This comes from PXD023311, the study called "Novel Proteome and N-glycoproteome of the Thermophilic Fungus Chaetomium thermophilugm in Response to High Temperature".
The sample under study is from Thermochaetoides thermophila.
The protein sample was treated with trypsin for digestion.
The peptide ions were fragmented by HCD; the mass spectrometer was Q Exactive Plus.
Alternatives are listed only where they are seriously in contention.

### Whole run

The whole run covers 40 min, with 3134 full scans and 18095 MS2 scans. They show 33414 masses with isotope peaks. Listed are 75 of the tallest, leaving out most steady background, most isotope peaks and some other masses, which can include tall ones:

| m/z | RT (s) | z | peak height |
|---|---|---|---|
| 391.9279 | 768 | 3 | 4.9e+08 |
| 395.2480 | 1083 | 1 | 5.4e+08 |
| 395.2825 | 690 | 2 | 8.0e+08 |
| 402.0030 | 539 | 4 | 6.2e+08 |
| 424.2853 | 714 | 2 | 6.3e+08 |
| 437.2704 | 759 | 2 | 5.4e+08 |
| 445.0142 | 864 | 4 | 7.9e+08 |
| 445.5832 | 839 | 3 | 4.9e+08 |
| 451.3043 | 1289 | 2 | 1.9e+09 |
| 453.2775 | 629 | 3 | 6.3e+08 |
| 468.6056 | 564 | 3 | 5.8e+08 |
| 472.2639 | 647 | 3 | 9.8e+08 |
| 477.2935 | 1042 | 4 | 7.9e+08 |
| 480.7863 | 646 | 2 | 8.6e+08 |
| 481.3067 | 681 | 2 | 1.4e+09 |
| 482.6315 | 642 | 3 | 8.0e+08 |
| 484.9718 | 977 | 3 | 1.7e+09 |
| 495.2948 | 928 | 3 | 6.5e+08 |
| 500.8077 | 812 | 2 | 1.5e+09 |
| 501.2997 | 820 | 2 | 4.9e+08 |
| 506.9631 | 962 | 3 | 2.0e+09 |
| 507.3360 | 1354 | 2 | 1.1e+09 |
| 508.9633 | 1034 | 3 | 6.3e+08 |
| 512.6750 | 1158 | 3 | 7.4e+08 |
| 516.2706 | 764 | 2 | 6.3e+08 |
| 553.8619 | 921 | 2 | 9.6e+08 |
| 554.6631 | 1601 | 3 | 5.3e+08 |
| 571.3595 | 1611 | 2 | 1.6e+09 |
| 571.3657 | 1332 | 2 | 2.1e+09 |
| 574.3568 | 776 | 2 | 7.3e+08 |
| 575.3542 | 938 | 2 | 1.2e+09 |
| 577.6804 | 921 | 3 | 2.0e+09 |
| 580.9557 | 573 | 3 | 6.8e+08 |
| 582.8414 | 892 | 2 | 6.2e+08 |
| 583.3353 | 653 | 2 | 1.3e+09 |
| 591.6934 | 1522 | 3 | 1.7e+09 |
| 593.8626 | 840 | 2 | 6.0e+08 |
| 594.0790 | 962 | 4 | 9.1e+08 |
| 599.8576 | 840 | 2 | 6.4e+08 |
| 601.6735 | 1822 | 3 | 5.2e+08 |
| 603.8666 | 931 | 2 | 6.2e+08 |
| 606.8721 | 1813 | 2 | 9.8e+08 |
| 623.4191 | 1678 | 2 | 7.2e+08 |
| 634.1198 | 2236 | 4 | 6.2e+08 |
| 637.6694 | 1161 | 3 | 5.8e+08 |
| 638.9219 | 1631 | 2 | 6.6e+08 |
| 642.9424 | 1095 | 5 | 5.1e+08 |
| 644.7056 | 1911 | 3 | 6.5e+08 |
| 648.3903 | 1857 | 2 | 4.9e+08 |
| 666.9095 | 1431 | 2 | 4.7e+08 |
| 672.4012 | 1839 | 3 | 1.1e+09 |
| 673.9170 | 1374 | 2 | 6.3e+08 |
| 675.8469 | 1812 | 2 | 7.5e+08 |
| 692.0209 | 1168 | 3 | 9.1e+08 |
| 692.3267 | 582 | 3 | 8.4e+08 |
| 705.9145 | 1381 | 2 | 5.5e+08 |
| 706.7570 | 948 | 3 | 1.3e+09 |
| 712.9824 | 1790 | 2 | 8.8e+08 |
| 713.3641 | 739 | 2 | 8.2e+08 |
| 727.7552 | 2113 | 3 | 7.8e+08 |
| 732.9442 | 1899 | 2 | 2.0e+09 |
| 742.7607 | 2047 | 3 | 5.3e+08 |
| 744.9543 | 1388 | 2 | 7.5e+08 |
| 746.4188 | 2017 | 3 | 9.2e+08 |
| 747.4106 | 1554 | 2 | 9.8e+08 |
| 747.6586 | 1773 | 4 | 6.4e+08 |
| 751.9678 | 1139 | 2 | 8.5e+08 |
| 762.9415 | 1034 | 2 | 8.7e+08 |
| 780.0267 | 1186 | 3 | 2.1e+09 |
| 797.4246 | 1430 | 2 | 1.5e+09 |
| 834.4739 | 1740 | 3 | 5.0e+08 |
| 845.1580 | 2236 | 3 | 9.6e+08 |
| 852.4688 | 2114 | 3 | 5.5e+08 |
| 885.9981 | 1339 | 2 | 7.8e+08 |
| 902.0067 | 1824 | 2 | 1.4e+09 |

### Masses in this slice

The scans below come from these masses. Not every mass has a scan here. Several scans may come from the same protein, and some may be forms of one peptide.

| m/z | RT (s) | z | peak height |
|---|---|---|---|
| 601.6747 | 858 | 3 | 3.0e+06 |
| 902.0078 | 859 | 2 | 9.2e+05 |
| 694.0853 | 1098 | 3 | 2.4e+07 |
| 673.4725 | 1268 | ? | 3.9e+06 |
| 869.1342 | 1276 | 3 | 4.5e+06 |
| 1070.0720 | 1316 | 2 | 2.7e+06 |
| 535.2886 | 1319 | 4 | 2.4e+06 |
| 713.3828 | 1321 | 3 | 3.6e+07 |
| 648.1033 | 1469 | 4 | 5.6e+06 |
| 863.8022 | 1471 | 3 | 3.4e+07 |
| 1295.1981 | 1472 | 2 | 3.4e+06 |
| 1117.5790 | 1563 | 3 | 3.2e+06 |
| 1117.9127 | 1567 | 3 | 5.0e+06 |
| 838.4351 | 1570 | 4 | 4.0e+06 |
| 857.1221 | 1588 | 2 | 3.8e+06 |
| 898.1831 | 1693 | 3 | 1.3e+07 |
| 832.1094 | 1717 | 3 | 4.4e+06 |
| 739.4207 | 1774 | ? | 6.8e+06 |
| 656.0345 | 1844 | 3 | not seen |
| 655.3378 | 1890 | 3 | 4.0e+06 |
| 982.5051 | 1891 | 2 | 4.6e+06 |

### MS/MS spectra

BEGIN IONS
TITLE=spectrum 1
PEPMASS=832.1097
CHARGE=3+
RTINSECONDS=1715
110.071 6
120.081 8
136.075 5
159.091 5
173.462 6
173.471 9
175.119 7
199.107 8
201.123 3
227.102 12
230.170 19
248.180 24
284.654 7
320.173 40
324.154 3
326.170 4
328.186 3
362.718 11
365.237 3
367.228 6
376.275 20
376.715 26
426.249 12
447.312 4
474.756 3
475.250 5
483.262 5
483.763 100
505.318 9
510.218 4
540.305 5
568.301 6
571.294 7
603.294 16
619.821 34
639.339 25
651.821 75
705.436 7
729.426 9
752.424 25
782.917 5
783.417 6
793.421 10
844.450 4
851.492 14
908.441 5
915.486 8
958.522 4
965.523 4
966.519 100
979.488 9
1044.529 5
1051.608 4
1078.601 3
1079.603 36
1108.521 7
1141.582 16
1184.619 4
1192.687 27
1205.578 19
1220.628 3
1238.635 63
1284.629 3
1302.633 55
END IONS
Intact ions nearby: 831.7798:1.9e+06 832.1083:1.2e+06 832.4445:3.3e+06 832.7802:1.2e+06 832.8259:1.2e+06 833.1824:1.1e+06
Assignment: (+229.16)-HSNALVDILPPEADSSIAM(+15.99)LR
Confidence in the match: confident
Other possibilities: -
Protein: 26S proteasome regulatory subunit 6B homolog (CTHT_0016320, G0S283, Chaetomium thermophilum)
Peak identities:
ion	m/z
b7	966.519
b7 2+	483.763
y12 2+	651.821
y12-CH4SO	1238.635
y12	1302.633
b4 2+	320.173
b8	1079.603
y12-CH4SO 2+	619.821
b9	1192.687
b5 2+	376.715
b5	752.424
b4	639.339
y11	1205.578
cleaved tag	230.170
y11-CH4SO	1141.582
y11 2+	603.294
b6	851.492
int PE	227.102
b6 2+	426.249
y7	793.421
y7-CH4SO	729.426
y9	979.488
y9-CH4SO	915.486
int PE-CO	199.107
y1	175.119
y11-CH4SO 2+	571.294
b3 2+	284.654
y10	1108.521
b1	367.228
b3	568.301
imm(H)	110.071
b8 2+	540.305
y10-CH4SO	1044.529
y8	908.441
b7-NH3 2+	475.250
a8	1051.608
y8-CH4SO	844.450
int PPEAD	510.218
int PPE	324.154
int LVD	328.186
int SI	201.123
b7-H2O 2+	474.756
y12-H2O	1284.629

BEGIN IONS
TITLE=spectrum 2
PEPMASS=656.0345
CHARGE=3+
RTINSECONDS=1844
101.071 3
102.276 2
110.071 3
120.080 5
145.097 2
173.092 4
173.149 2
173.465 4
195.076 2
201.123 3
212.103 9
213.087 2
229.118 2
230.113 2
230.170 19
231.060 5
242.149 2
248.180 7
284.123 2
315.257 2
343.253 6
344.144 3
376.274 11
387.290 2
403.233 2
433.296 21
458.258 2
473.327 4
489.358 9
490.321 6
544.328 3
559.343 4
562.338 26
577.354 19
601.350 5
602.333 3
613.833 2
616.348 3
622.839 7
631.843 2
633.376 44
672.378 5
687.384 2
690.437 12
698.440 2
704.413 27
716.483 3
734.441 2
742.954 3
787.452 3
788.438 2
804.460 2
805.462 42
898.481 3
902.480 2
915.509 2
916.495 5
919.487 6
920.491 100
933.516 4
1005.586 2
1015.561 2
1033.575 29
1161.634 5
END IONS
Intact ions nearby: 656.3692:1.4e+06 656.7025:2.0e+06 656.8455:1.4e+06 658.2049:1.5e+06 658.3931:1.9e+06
Assignment: (+229.16)-IFSIDDLQTAAE(+57.02)K(+229.16)
Confidence in the match: fairly confident
Other possibilities: -
Protein: Succinate--CoA ligase [ADP-forming] subunit beta, mitochondrial (CTHT_0005390, G0RY46, Chaetomium thermophilum)
Peak identities:
ion	m/z
b6	920.491
y3	633.376
b5	805.462
b7	1033.575
y4	704.413
y2	562.338
b3	577.354
cleaved tag	230.170
b4	690.437
y1	376.274
int QT-H2O	212.103
b1	343.253
b2	490.321
imm(F)	120.080
b8	1161.634
y6-NH3	916.495
int DD	231.060
y6	933.516
b3-H2O	559.343
int TA	173.092
int SI	201.123
y3-NH3	616.348
y2-H2O	544.328
int IDD	344.144
b5-H2O	787.452
imm(Q)	101.071
int TA-CO	145.097
y5-NH3	788.438
int LQ	242.149
y6-H2O	915.509
y4-NH3	687.384
y6-H2O 2+	458.258
int ID	229.118
b7-H2O	1015.561
int QT	230.113
y5 2+	403.233
b6-H2O	902.480
a1	315.257
a7	1005.586

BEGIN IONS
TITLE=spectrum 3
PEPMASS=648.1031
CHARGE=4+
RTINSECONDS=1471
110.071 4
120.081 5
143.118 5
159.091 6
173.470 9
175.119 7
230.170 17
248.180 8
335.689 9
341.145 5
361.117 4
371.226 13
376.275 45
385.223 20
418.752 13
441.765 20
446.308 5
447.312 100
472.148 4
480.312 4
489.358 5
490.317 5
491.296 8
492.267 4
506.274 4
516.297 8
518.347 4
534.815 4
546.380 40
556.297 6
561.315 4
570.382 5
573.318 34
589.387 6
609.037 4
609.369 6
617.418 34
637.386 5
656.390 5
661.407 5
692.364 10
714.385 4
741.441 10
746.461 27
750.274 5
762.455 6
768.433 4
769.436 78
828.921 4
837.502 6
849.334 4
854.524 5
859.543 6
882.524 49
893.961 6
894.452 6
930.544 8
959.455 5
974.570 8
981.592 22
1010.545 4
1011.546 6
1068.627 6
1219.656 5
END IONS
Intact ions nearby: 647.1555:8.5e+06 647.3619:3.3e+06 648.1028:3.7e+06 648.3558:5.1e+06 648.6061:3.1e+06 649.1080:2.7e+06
Assignment: (+229.16)-ASQGPVIVSSSQGGMDIEAVAK(+229.16)
Confidence in the match: confident
Other possibilities: -
Protein: Succinate--CoA ligase [ADP-forming] subunit beta, mitochondrial (CTHT_0005390, G0RY46, Chaetomium thermophilum)
Peak identities:
ion	m/z
y2	447.312
b6	769.436
b7	882.524
y1	376.275
y3	546.380
b4	573.318
y4	617.418
y5	746.461
b8	981.592
cleaved tag	230.170
a6	741.441
b3	516.297
y7	974.570
b4-NH3	556.297
b9	1068.627
y6	859.543
y10	1219.656
a7	854.524
int GGMD	361.117

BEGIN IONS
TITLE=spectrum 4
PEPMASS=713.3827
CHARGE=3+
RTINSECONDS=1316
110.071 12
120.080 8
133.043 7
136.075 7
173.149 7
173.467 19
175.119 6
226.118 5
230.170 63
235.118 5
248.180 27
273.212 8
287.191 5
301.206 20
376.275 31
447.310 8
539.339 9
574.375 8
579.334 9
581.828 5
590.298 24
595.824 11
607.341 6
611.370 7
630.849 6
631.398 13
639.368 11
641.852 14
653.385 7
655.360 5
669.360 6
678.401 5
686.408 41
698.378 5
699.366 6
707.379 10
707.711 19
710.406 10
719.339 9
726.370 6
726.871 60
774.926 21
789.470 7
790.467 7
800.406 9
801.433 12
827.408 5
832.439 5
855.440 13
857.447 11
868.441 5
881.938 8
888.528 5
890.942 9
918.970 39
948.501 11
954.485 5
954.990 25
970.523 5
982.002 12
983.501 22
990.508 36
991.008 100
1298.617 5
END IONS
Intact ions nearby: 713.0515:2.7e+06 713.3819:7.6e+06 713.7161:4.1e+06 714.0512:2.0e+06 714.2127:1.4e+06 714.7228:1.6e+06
Assignment: (+229.16)-GTSDENK(+229.16)FDFYK(+229.16)
Confidence in the match: confident
Other possibilities: -
Protein: 26S proteasome regulatory subunit 6B homolog (CTHT_0016320, G0S283, Chaetomium thermophilum)
Peak identities:
ion	m/z
cleaved tag	230.170
b9 2+	726.871
y3	686.408
y1	376.275
b4	590.298
y8 2+	774.926
precursor-NH3 3+	707.711
y4	801.433
b7 2+	595.824
y5	948.501
y7 2+	710.406
precursor-H2O 3+	707.379
y2	539.339
b10 2+	800.406
b5	719.339
imm(F)	120.080
b11 2+	881.938
imm(Y)	136.075
y6 2+	653.385
b8 2+	669.360
b1	287.191
y9 2+	832.439

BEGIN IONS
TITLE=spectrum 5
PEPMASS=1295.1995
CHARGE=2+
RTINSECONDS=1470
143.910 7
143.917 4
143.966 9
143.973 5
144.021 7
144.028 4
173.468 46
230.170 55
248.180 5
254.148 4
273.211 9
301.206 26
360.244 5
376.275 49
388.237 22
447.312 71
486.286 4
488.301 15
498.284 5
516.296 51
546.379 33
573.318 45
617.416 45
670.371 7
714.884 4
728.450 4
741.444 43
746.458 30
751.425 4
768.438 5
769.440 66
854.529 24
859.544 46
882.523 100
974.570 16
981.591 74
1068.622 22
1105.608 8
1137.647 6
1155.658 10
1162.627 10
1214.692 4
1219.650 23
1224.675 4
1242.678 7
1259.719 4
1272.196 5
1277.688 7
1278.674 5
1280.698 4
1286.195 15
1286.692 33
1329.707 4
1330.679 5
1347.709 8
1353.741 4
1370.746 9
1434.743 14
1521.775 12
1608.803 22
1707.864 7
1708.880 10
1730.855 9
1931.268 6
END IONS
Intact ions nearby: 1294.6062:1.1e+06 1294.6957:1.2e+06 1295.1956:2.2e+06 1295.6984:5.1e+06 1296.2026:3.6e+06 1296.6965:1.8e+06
The same neutral mass as scan 3, in a different charge state and at about the same time. Recurring here: scan 3's y1, y2, y3, y4, y5, y6, y7 and y10.
Assignment: (+229.16)-ASQGPVIVSSSQGGMDIEAVAK(+229.16)
Confidence in the match: confident
Other possibilities: -
Protein: Succinate--CoA ligase [ADP-forming] subunit beta, mitochondrial (CTHT_0005390, G0RY46, Chaetomium thermophilum)
Peak identities:
ion	m/z
b7	882.523
b8	981.591
y2	447.312
b6	769.440
cleaved tag	230.170
b3	516.296
y1	376.275
y6	859.544
b4	573.318
y4	617.416
a6	741.444
precursor-NH3 2+	1286.692
y3	546.379
y5	746.458
b1	301.206
a7	854.529
y10	1219.650
b2	388.237
y14	1608.803
b9	1068.622
y7	974.570
a3	488.301
precursor-H2O 2+	1286.195
y12	1434.743
y13	1521.775
y15 iso1	1708.880
y9	1162.627
b10	1155.658
a1	273.211
b12	1370.746
b16	1730.855
y11	1347.709
y8	1105.608
y15	1707.864
b11	1242.678
b5	670.371
b10-H2O	1137.647
a2	360.244
b3-H2O	498.284
y11-NH3	1330.679
y11-H2O	1329.707
int GPV	254.148
b11-H2O	1224.675
a11	1214.692
y5-H2O	728.450
b6-H2O	751.425

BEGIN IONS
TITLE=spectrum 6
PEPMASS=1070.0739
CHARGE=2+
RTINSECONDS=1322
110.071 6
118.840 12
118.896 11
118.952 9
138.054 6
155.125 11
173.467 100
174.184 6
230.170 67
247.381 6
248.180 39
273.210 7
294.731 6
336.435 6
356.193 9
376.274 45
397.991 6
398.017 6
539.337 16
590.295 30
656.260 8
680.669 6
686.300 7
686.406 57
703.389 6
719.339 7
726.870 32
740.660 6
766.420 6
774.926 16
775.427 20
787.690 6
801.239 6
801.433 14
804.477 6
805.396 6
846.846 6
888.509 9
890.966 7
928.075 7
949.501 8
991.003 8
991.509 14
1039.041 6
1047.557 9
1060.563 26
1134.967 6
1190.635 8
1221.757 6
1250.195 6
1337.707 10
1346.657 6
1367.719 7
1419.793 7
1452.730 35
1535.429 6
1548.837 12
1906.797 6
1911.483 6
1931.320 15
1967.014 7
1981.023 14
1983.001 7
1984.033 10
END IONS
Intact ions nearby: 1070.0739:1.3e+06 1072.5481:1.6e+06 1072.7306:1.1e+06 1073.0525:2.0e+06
Assignment: (+229.16)-GTSDENK(+229.16)FDFYK(+229.16) picked at isotope +1
Confidence in the match: confident
Other possibilities: -
Protein: 26S proteasome regulatory subunit 6B homolog (CTHT_0016320, G0S283, Chaetomium thermophilum)
Peak identities:
ion	m/z
cleaved tag	230.170
y3	686.406
y1	376.274
b9	1452.730
b9 2+	726.870
b4	590.295
precursor-H2O 2+	1060.563
y8 2+ iso1	775.427
y8 2+	774.926
y2	539.337
y4	801.433
y8	1548.837
b8	1337.707
b7	1190.635
b5	719.339
y7	1419.793

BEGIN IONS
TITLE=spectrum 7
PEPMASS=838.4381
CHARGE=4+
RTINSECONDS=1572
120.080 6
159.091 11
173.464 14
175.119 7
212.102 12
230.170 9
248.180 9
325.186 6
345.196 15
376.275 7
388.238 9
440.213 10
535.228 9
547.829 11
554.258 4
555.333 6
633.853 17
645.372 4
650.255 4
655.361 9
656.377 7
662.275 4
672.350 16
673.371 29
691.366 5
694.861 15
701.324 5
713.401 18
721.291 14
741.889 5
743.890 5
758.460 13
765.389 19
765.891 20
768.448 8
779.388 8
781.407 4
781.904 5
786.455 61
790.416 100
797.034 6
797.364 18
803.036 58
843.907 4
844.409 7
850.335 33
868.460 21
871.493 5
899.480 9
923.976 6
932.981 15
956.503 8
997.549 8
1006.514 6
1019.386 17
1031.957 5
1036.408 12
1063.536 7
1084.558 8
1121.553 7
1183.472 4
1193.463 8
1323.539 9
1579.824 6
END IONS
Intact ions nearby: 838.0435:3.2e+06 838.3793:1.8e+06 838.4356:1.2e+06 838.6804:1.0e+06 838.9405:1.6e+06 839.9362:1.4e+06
Assignment: (+229.16)-SAPSTIPNIDNFEGVPTDGDNYATLK(+229.16)R
Confidence in the match: confident
Other possibilities: -
Protein: 26S proteasome regulatory subunit 6B homolog (CTHT_0016320, G0S283, Chaetomium thermophilum)
Peak identities:
ion	m/z
y12 2+	790.416
b6	786.455
b5	673.371
y14 2+	868.460
y9 2+	633.853
y15 2+	932.981
a6	758.460
int PN	212.102
y7 2+	547.829
int PNID	440.213
b5-H2O	655.361
cleaved tag	230.170
b2	388.238
b6-H2O	768.448
b8	997.549
y17 2+	1063.536
y1	175.119
y16 2+	1006.514
int IPN	325.186
imm(F)	120.080
y15-H2O 2+	923.976
y12	1579.824
y12-NH3 2+	781.904
int PNIDNF	701.324
y10 2+	691.366
y11 2+	741.889
int PNIDN	554.258
y12-H2O 2+	781.407
a5	645.372

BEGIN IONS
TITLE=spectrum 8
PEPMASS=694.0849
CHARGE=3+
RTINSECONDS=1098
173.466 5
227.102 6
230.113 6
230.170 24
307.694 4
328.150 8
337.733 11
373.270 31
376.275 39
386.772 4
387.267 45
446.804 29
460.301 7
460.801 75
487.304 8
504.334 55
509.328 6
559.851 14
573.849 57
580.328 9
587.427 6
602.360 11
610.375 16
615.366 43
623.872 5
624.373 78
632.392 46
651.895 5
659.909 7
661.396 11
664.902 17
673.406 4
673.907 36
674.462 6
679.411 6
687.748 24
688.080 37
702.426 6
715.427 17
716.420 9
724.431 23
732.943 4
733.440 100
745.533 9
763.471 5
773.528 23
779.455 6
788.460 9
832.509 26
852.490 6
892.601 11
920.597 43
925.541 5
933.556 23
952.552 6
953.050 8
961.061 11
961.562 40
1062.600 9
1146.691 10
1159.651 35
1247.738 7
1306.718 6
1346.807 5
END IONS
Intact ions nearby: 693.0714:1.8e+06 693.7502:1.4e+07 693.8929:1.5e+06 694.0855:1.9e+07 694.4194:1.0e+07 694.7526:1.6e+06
Assignment: (+229.16)-K(+229.16)SVFPETVTQQK(+229.16) picked at isotope +1
Confidence in the match: confident
Other possibilities: -
Protein: Peptide hydrolase (CTHT_0036100, G0S799, Chaetomium thermophilum)
Peak identities:
ion	m/z
y4	733.440
b7 2+	624.373
b4 2+	460.801
b6 2+	573.849
y2	504.334
y3	632.392
b3 2+	387.267
y3-NH3	615.366
b4	920.597
y1	376.275
precursor-NH3 3+	688.080
b8 2+	673.907
y8	1159.651
y5	832.509
cleaved tag	230.170
precursor-H2O 3+	687.748
y6	933.556
b9 2+	724.431
b3	773.528
b8-H2O 2+	664.902
y4-H2O	715.427
a4	892.601
b2 2+	337.733
b6	1146.691
y7	1062.600
a3	745.533
b10 2+	788.460
y8 2+	580.328
y4-NH3	716.420
int PET	328.150
y2-NH3	487.304
b7	1247.738
int PE	227.102
b1	587.427
y9	1306.718
b2	674.462
b11 2+	852.490
b5 2+	509.328
int TQ	230.113
b10-H2O 2+	779.455
b8	1346.807

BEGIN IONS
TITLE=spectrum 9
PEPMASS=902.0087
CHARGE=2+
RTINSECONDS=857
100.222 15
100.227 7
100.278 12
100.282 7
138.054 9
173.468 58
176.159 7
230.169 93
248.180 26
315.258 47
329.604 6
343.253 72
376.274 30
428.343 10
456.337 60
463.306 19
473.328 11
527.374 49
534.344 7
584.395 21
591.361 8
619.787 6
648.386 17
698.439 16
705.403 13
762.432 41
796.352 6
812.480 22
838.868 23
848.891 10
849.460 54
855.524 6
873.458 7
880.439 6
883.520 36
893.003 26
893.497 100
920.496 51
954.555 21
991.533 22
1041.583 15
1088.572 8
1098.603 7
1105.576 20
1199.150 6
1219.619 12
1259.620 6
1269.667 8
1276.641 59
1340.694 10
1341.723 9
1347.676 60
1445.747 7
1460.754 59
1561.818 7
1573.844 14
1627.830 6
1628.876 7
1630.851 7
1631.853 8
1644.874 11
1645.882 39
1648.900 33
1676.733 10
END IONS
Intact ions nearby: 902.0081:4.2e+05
Assignment: (+229.16)-IIAGNNAASGGGGASK(+229.16)
Confidence in the match: confident
Other possibilities: -
Protein: Putative fork head protein (CTHT_0027300, G0S6Y3, Chaetomium thermophilum)
Peak identities:
ion	m/z
precursor-NH3 2+	893.497
cleaved tag	230.169
b1	343.253
b2	456.337
y14	1347.676
y15	1460.754
y13	1276.641
y8	849.460
y9	920.496
b3	527.374
a1	315.258
y7	762.432
b7	883.520
y1	376.274
precursor-H2O 2+	893.003
y10	991.533
b6	812.480
b8	954.555
b4	584.395
y11	1105.576
y2	463.306
y5	648.386
b5	698.439
b9	1041.583
y6	705.403
y12	1219.619
a2	428.343
y4	591.361
b13	1269.667
b10	1098.603
y3	534.344
y13-NH3	1259.620
a7	855.524

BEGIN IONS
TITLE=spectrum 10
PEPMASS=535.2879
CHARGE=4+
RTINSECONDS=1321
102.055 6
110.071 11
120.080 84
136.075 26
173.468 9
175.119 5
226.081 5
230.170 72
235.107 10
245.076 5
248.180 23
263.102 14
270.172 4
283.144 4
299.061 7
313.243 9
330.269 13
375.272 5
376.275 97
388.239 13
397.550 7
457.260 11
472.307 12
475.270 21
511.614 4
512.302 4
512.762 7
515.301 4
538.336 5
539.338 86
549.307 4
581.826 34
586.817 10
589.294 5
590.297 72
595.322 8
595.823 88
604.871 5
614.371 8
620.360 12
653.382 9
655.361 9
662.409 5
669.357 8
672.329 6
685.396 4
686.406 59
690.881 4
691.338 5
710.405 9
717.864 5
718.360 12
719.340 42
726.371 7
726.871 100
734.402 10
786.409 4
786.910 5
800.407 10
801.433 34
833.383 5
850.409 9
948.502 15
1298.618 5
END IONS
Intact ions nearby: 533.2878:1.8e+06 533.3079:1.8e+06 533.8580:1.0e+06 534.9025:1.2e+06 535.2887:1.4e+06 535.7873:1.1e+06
Same neutral mass as scan 4, at another charge and at about the same time. Shared peaks include that scan's b10 2+, y1, y2, y3, y4, y5, y6 2+ and y7 2+.
Assignment: (+229.16)-GTSDENK(+229.16)FDFYK(+229.16)
Confidence in the match: confident
Other possibilities: -
Protein: 26S proteasome regulatory subunit 6B homolog (CTHT_0016320, G0S283, Chaetomium thermophilum)
Peak identities:
ion	m/z
b9 2+	726.871
y1	376.275
b7 2+	595.823
y2	539.338
imm(F)	120.080
b4	590.297
cleaved tag	230.170
y3	686.406
b5	719.340
y4	801.433
imm(Y)	136.075
b3	475.270
y5	948.502
int FD	263.102
b2	388.239
int K(+229.16)FD	620.360
int NK(+229.16)	472.307
b9-NH3 2+	718.360
b3-H2O	457.260
int FD-CO	235.107
b10 2+	800.407
int NK(+229.16)FD	734.402
b7-H2O 2+	586.817
y7 2+	710.405
y6 2+	653.382
b8 2+	669.357
imm(E)	102.055
b9-H2O 2+	717.864
b6	833.383
int DE	245.076
y2 2+	270.172

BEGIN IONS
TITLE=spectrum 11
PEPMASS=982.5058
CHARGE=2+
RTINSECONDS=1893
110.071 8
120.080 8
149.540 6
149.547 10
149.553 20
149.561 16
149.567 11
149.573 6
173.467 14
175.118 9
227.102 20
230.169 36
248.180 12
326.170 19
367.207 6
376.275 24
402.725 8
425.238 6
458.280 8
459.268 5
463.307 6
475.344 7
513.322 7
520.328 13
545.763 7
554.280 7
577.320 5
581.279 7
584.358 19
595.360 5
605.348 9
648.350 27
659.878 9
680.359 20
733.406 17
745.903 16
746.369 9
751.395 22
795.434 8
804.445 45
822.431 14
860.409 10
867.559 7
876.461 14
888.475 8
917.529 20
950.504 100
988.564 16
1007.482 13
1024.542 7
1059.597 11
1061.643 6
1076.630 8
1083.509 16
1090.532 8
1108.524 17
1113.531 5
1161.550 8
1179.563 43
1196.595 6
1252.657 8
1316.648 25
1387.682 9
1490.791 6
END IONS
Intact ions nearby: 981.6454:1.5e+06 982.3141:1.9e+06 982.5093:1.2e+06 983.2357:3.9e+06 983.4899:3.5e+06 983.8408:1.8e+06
Assignment: (+229.16)-M(+15.99)SLAPEVDLDSLIC(+57.02)R
Confidence in the match: fairly confident
Other possibilities: -
Protein: 26S proteasome regulatory subunit 6B homolog (CTHT_0016320, G0S283, Chaetomium thermophilum)
Peak identities:
ion	m/z
precursor-CH4SO 2+	950.504
cleaved tag	230.169
b4	648.350
b10	1316.648
b4-CH4SO	584.358
y7	876.461
y1	175.118
y12	1387.682
b10-CH4SO	1252.657
b3-CH4SO	513.322
b8-CH4SO	1024.542
b3	577.320

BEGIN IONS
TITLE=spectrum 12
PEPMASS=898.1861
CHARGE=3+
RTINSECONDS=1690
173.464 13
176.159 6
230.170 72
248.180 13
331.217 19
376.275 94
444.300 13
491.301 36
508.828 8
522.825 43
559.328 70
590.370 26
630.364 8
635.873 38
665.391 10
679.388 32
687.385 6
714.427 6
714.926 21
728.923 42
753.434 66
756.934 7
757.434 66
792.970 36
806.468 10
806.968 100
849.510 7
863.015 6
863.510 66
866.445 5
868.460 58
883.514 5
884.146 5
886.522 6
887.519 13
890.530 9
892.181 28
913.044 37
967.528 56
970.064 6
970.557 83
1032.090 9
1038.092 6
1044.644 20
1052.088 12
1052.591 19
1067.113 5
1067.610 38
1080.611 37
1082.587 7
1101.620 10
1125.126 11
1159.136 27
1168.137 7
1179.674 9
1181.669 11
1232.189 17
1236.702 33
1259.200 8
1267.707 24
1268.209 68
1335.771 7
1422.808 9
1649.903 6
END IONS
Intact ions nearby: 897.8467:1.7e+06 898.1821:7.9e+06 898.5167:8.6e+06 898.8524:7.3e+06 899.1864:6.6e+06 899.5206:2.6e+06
Assignment: (+229.16)-TLDAGK(+229.16)PESVGVIVDYVDK(+229.16)
Confidence in the match: confident
Other possibilities: -
Protein: Peptide hydrolase (CTHT_0036100, G0S799, Chaetomium thermophilum)
Peak identities:
ion	m/z
b12 2+	806.968
y1	376.275
b15 2+	970.557
cleaved tag	230.170
b3	559.328
y4	753.434
b13 2+	863.510
b11 2+	757.434
y5	868.460
y6	967.528
b6 2+	522.825
b10 2+	728.923
y16 2+	1067.610
b8 2+	635.873
y7	1080.611
b14 2+	913.044
y2	491.301
y9	1236.702
b9 2+	679.388
precursor-H2O 3+	892.181
b18 2+	1159.136
y3	590.370
b6	1044.644
b1	331.217
b16 2+ iso1	1052.591
b2	444.300
b16 2+	1052.088
y18 2+	1181.669
y17 2+	1125.126
b17 2+	1101.620
y15 2+	1032.090
y11	1422.808
y8	1179.674
b4	630.364
y10	1335.771
b5	687.385

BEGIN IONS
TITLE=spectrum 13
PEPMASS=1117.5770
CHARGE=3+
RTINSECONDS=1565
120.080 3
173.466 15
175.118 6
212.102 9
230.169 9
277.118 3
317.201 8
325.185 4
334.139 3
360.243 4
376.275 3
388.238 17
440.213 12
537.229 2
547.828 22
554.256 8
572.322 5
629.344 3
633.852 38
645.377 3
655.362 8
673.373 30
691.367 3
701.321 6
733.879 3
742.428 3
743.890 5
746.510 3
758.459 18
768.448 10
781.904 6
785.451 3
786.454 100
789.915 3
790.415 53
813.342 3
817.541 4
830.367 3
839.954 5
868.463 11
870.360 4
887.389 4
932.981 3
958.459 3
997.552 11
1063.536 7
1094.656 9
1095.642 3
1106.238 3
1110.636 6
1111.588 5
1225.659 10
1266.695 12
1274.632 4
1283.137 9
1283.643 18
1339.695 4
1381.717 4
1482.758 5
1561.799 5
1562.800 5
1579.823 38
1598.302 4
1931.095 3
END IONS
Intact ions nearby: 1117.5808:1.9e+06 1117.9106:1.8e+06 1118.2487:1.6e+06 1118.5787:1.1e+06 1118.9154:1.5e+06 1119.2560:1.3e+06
The same neutral mass as scan 7, in a different charge state and at about the same time. Shared peaks include that scan's y7 2+, y9 2+, y10 2+, y12, y12 2+, y14 2+, y15 2+ and y17 2+.
Assignment: (+229.16)-SAPSTIPNIDNFEGVPTDGDNYATLK(+229.16)R
Confidence in the match: confident
Other possibilities: -
Protein: 26S proteasome regulatory subunit 6B homolog (CTHT_0016320, G0S283, Chaetomium thermophilum)
Peak identities:
ion	m/z
b6	786.454
y12 2+	790.415
y9 2+	633.852
y12	1579.823
b5	673.373
y7 2+	547.828
a6	758.459
y21 2+ iso1	1283.643
b2	388.238
int PNID	440.213
y9	1266.695
b8	997.552
y14 2+	868.463
b10	1225.659
b6-H2O	768.448
int PN	212.102
y21 2+	1283.137
y7	1094.656
cleaved tag	230.169
int PNIDN	554.256
b1	317.201
b5-H2O	655.362
y17 2+	1063.536
b9	1110.636
int PNIDNF	701.321
y1	175.118
y12-NH3 2+	781.904
y11	1482.758
y12-NH3	1562.800
y13 2+	839.954
y12-H2O	1561.799
b4	572.322
int IPN	325.185
b11	1339.695
y5	817.541
y10	1381.717
a2	360.243
y21-NH3 2+	1274.632
y15 2+	932.981
int FEG	334.139
y10 2+	691.367
a5	645.377
imm(F)	120.080
int FE	277.118
y4	746.510

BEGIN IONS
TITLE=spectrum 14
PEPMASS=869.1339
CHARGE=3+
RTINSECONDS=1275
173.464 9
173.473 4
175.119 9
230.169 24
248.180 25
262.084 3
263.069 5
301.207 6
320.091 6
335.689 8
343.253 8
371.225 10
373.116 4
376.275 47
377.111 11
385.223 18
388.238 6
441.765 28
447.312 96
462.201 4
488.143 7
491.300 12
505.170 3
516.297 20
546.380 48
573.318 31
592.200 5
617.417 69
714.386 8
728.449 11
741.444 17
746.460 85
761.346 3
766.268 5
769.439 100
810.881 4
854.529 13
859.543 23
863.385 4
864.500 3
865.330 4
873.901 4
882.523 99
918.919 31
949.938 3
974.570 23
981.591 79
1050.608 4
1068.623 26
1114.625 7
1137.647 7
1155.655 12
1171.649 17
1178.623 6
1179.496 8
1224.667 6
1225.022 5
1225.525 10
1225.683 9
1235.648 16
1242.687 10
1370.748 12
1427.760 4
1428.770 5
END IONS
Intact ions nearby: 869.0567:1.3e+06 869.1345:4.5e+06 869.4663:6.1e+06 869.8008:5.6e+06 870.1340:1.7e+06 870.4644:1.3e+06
Relative to scan 5, the neutral mass is about 16.00 Da heavier. Shared peaks include that scan's b12, y1, y2, y3, y4, y5, y6 and y7. Shifted by that mass: scan 5's y9 to 1178.623, y10 to 1235.648.
Assignment: (+229.16)-ASQGPVIVSSSQGGM(+15.99)DIEAVAK(+229.16)
Confidence in the match: confident
Other possibilities: -
Protein: Succinate--CoA ligase [ADP-forming] subunit beta, mitochondrial (CTHT_0005390, G0RY46, Chaetomium thermophilum)
Peak identities:
ion	m/z
b6	769.439
b7	882.523
y2	447.312
y5	746.460
b8	981.591
y4	617.417
y3	546.380
y1	376.275
b4	573.318
b9	1068.623
cleaved tag	230.169
y7	974.570
y6	859.543
b3	516.297
a6	741.444
y10-CH4SO	1171.649
y10	1235.648
a7	854.529
b12	1370.748
b10	1155.655
y5-H2O	728.449
int GGM(+15.99)D	377.111
b11	1242.687
y9-CH4SO	1114.625
b10-H2O	1137.647
b1	301.207
y9	1178.623
int GM(+15.99)D	320.091
b11-H2O	1224.667
b2	388.238
int M(+15.99)D	263.069
b13 iso1	1428.770
b9-H2O	1050.608
b13	1427.760
int GGM(+15.99)	262.084

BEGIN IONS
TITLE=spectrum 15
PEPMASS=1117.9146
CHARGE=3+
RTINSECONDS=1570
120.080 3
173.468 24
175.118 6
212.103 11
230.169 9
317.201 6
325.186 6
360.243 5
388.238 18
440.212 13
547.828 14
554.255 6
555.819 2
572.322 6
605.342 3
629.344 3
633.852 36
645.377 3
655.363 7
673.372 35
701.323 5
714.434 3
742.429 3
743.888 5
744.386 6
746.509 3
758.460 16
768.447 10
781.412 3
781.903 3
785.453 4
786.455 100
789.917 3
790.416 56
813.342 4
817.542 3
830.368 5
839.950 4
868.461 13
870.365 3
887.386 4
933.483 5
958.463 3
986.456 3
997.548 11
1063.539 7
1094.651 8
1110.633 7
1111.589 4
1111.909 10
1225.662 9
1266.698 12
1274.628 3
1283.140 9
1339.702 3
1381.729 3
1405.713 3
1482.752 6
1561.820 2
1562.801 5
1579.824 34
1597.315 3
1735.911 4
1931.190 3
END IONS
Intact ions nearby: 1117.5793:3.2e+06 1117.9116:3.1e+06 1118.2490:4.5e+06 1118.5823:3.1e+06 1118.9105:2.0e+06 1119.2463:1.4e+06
Assignment: (+229.16)-SAPSTIPNIDNFEGVPTDGDNYATLK(+229.16)R picked at isotope +1
Confidence in the match: confident
Other possibilities: -
Protein: 26S proteasome regulatory subunit 6B homolog (CTHT_0016320, G0S283, Chaetomium thermophilum)
Peak identities:
ion	m/z
b6	786.455
y12 2+	790.416
y9 2+	633.852
b5	673.372
y12	1579.824
b2	388.238
a6	758.460
y7 2+	547.828
y14 2+	868.461
int PNID	440.212
y9	1266.698
int PN	212.103
b8	997.548
precursor-NH3 3+	1111.909
b6-H2O	768.447
cleaved tag	230.169
b10	1225.662
y21 2+	1283.140
y7	1094.651
y17 2+	1063.539
b5-H2O	655.363
b9	1110.633
int PNIDN	554.255
b1	317.201
y1	175.118
int IPN	325.186
b4	572.322
a2	360.243
int PNIDNF	701.323
y12-NH3	1562.801
y14	1735.911
y13 2+	839.950
a5	645.377
y5	817.542
b11	1339.702
y4	746.509
y12-H2O 2+	781.412
y21-NH3 2+	1274.628
y12-NH3 2+	781.903
imm(F)	120.080
y8 2+	605.342
y10	1381.729
y12-H2O	1561.820

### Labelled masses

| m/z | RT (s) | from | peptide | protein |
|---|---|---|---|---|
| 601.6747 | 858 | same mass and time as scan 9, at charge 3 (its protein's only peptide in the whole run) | (+229.16)-IIAGNNAASGGGGASK(+229.16) | Putative fork head protein (G0S6Y3) (rests on one peptide) |
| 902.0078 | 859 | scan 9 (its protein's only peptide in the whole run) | (+229.16)-IIAGNNAASGGGGASK(+229.16) | Putative fork head protein (G0S6Y3) (rests on one peptide) |
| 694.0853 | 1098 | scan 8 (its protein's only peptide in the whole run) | (+229.16)-K(+229.16)SVFPETVTQQK(+229.16) picked at isotope +1 | Peptide hydrolase (G0S799) (rests on one peptide) |
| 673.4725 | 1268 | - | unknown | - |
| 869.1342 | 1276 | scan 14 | (+229.16)-ASQGPVIVSSSQGGM(+15.99)DIEAVAK(+229.16) | Succinate--CoA ligase [ADP-forming] subunit beta, mitochondrial (G0RY46) |
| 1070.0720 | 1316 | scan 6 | (+229.16)-GTSDENK(+229.16)FDFYK(+229.16) picked at isotope +1 | 26S proteasome regulatory subunit 6B homolog (G0S283) |
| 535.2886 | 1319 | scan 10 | (+229.16)-GTSDENK(+229.16)FDFYK(+229.16) | 26S proteasome regulatory subunit 6B homolog (G0S283) |
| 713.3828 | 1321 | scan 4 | (+229.16)-GTSDENK(+229.16)FDFYK(+229.16) | 26S proteasome regulatory subunit 6B homolog (G0S283) |
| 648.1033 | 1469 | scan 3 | (+229.16)-ASQGPVIVSSSQGGMDIEAVAK(+229.16) | Succinate--CoA ligase [ADP-forming] subunit beta, mitochondrial (G0RY46) |
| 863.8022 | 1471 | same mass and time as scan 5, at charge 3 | (+229.16)-ASQGPVIVSSSQGGMDIEAVAK(+229.16) | Succinate--CoA ligase [ADP-forming] subunit beta, mitochondrial (G0RY46) |
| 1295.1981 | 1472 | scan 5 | (+229.16)-ASQGPVIVSSSQGGMDIEAVAK(+229.16) | Succinate--CoA ligase [ADP-forming] subunit beta, mitochondrial (G0RY46) |
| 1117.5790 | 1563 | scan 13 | (+229.16)-SAPSTIPNIDNFEGVPTDGDNYATLK(+229.16)R | 26S proteasome regulatory subunit 6B homolog (G0S283) |
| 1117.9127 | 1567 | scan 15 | (+229.16)-SAPSTIPNIDNFEGVPTDGDNYATLK(+229.16)R picked at isotope +1 | 26S proteasome regulatory subunit 6B homolog (G0S283) |
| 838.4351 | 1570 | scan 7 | (+229.16)-SAPSTIPNIDNFEGVPTDGDNYATLK(+229.16)R | 26S proteasome regulatory subunit 6B homolog (G0S283) |
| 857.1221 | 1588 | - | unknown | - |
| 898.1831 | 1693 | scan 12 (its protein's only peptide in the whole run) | (+229.16)-TLDAGK(+229.16)PESVGVIVDYVDK(+229.16) | Peptide hydrolase (G0S799) (rests on one peptide) |
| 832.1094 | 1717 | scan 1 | (+229.16)-HSNALVDILPPEADSSIAM(+15.99)LR | 26S proteasome regulatory subunit 6B homolog (G0S283) |
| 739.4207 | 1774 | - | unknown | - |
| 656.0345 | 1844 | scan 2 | (+229.16)-IFSIDDLQTAAE(+57.02)K(+229.16) | Succinate--CoA ligase [ADP-forming] subunit beta, mitochondrial (G0RY46) |
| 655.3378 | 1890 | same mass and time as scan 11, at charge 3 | (+229.16)-M(+15.99)SLAPEVDLDSLIC(+57.02)R | 26S proteasome regulatory subunit 6B homolog (G0S283) |
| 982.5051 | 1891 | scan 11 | (+229.16)-M(+15.99)SLAPEVDLDSLIC(+57.02)R | 26S proteasome regulatory subunit 6B homolog (G0S283) |

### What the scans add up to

- Scans 1, 4, 6, 7, 10, 11, 13 and 15: 4 peptides of 26S proteasome regulatory subunit 6B homolog (CTHT_0016320, G0S283, Chaetomium thermophilum). These scans cover residues 19-45, 134-154, 352-366 and 409-420 of its 420 residues.
- Scans 2, 3, 5 and 14: 2 peptides of Succinate--CoA ligase [ADP-forming] subunit beta, mitochondrial (CTHT_0005390, G0RY46, Chaetomium thermophilum). These scans cover residues 603-624 and 854-866 of its 890 residues.
- Scans 8 and 12: 2 peptides of Peptide hydrolase (CTHT_0036100, G0S799, Chaetomium thermophilum). These scans cover residues 92-103 and 285-303 of its 407 residues.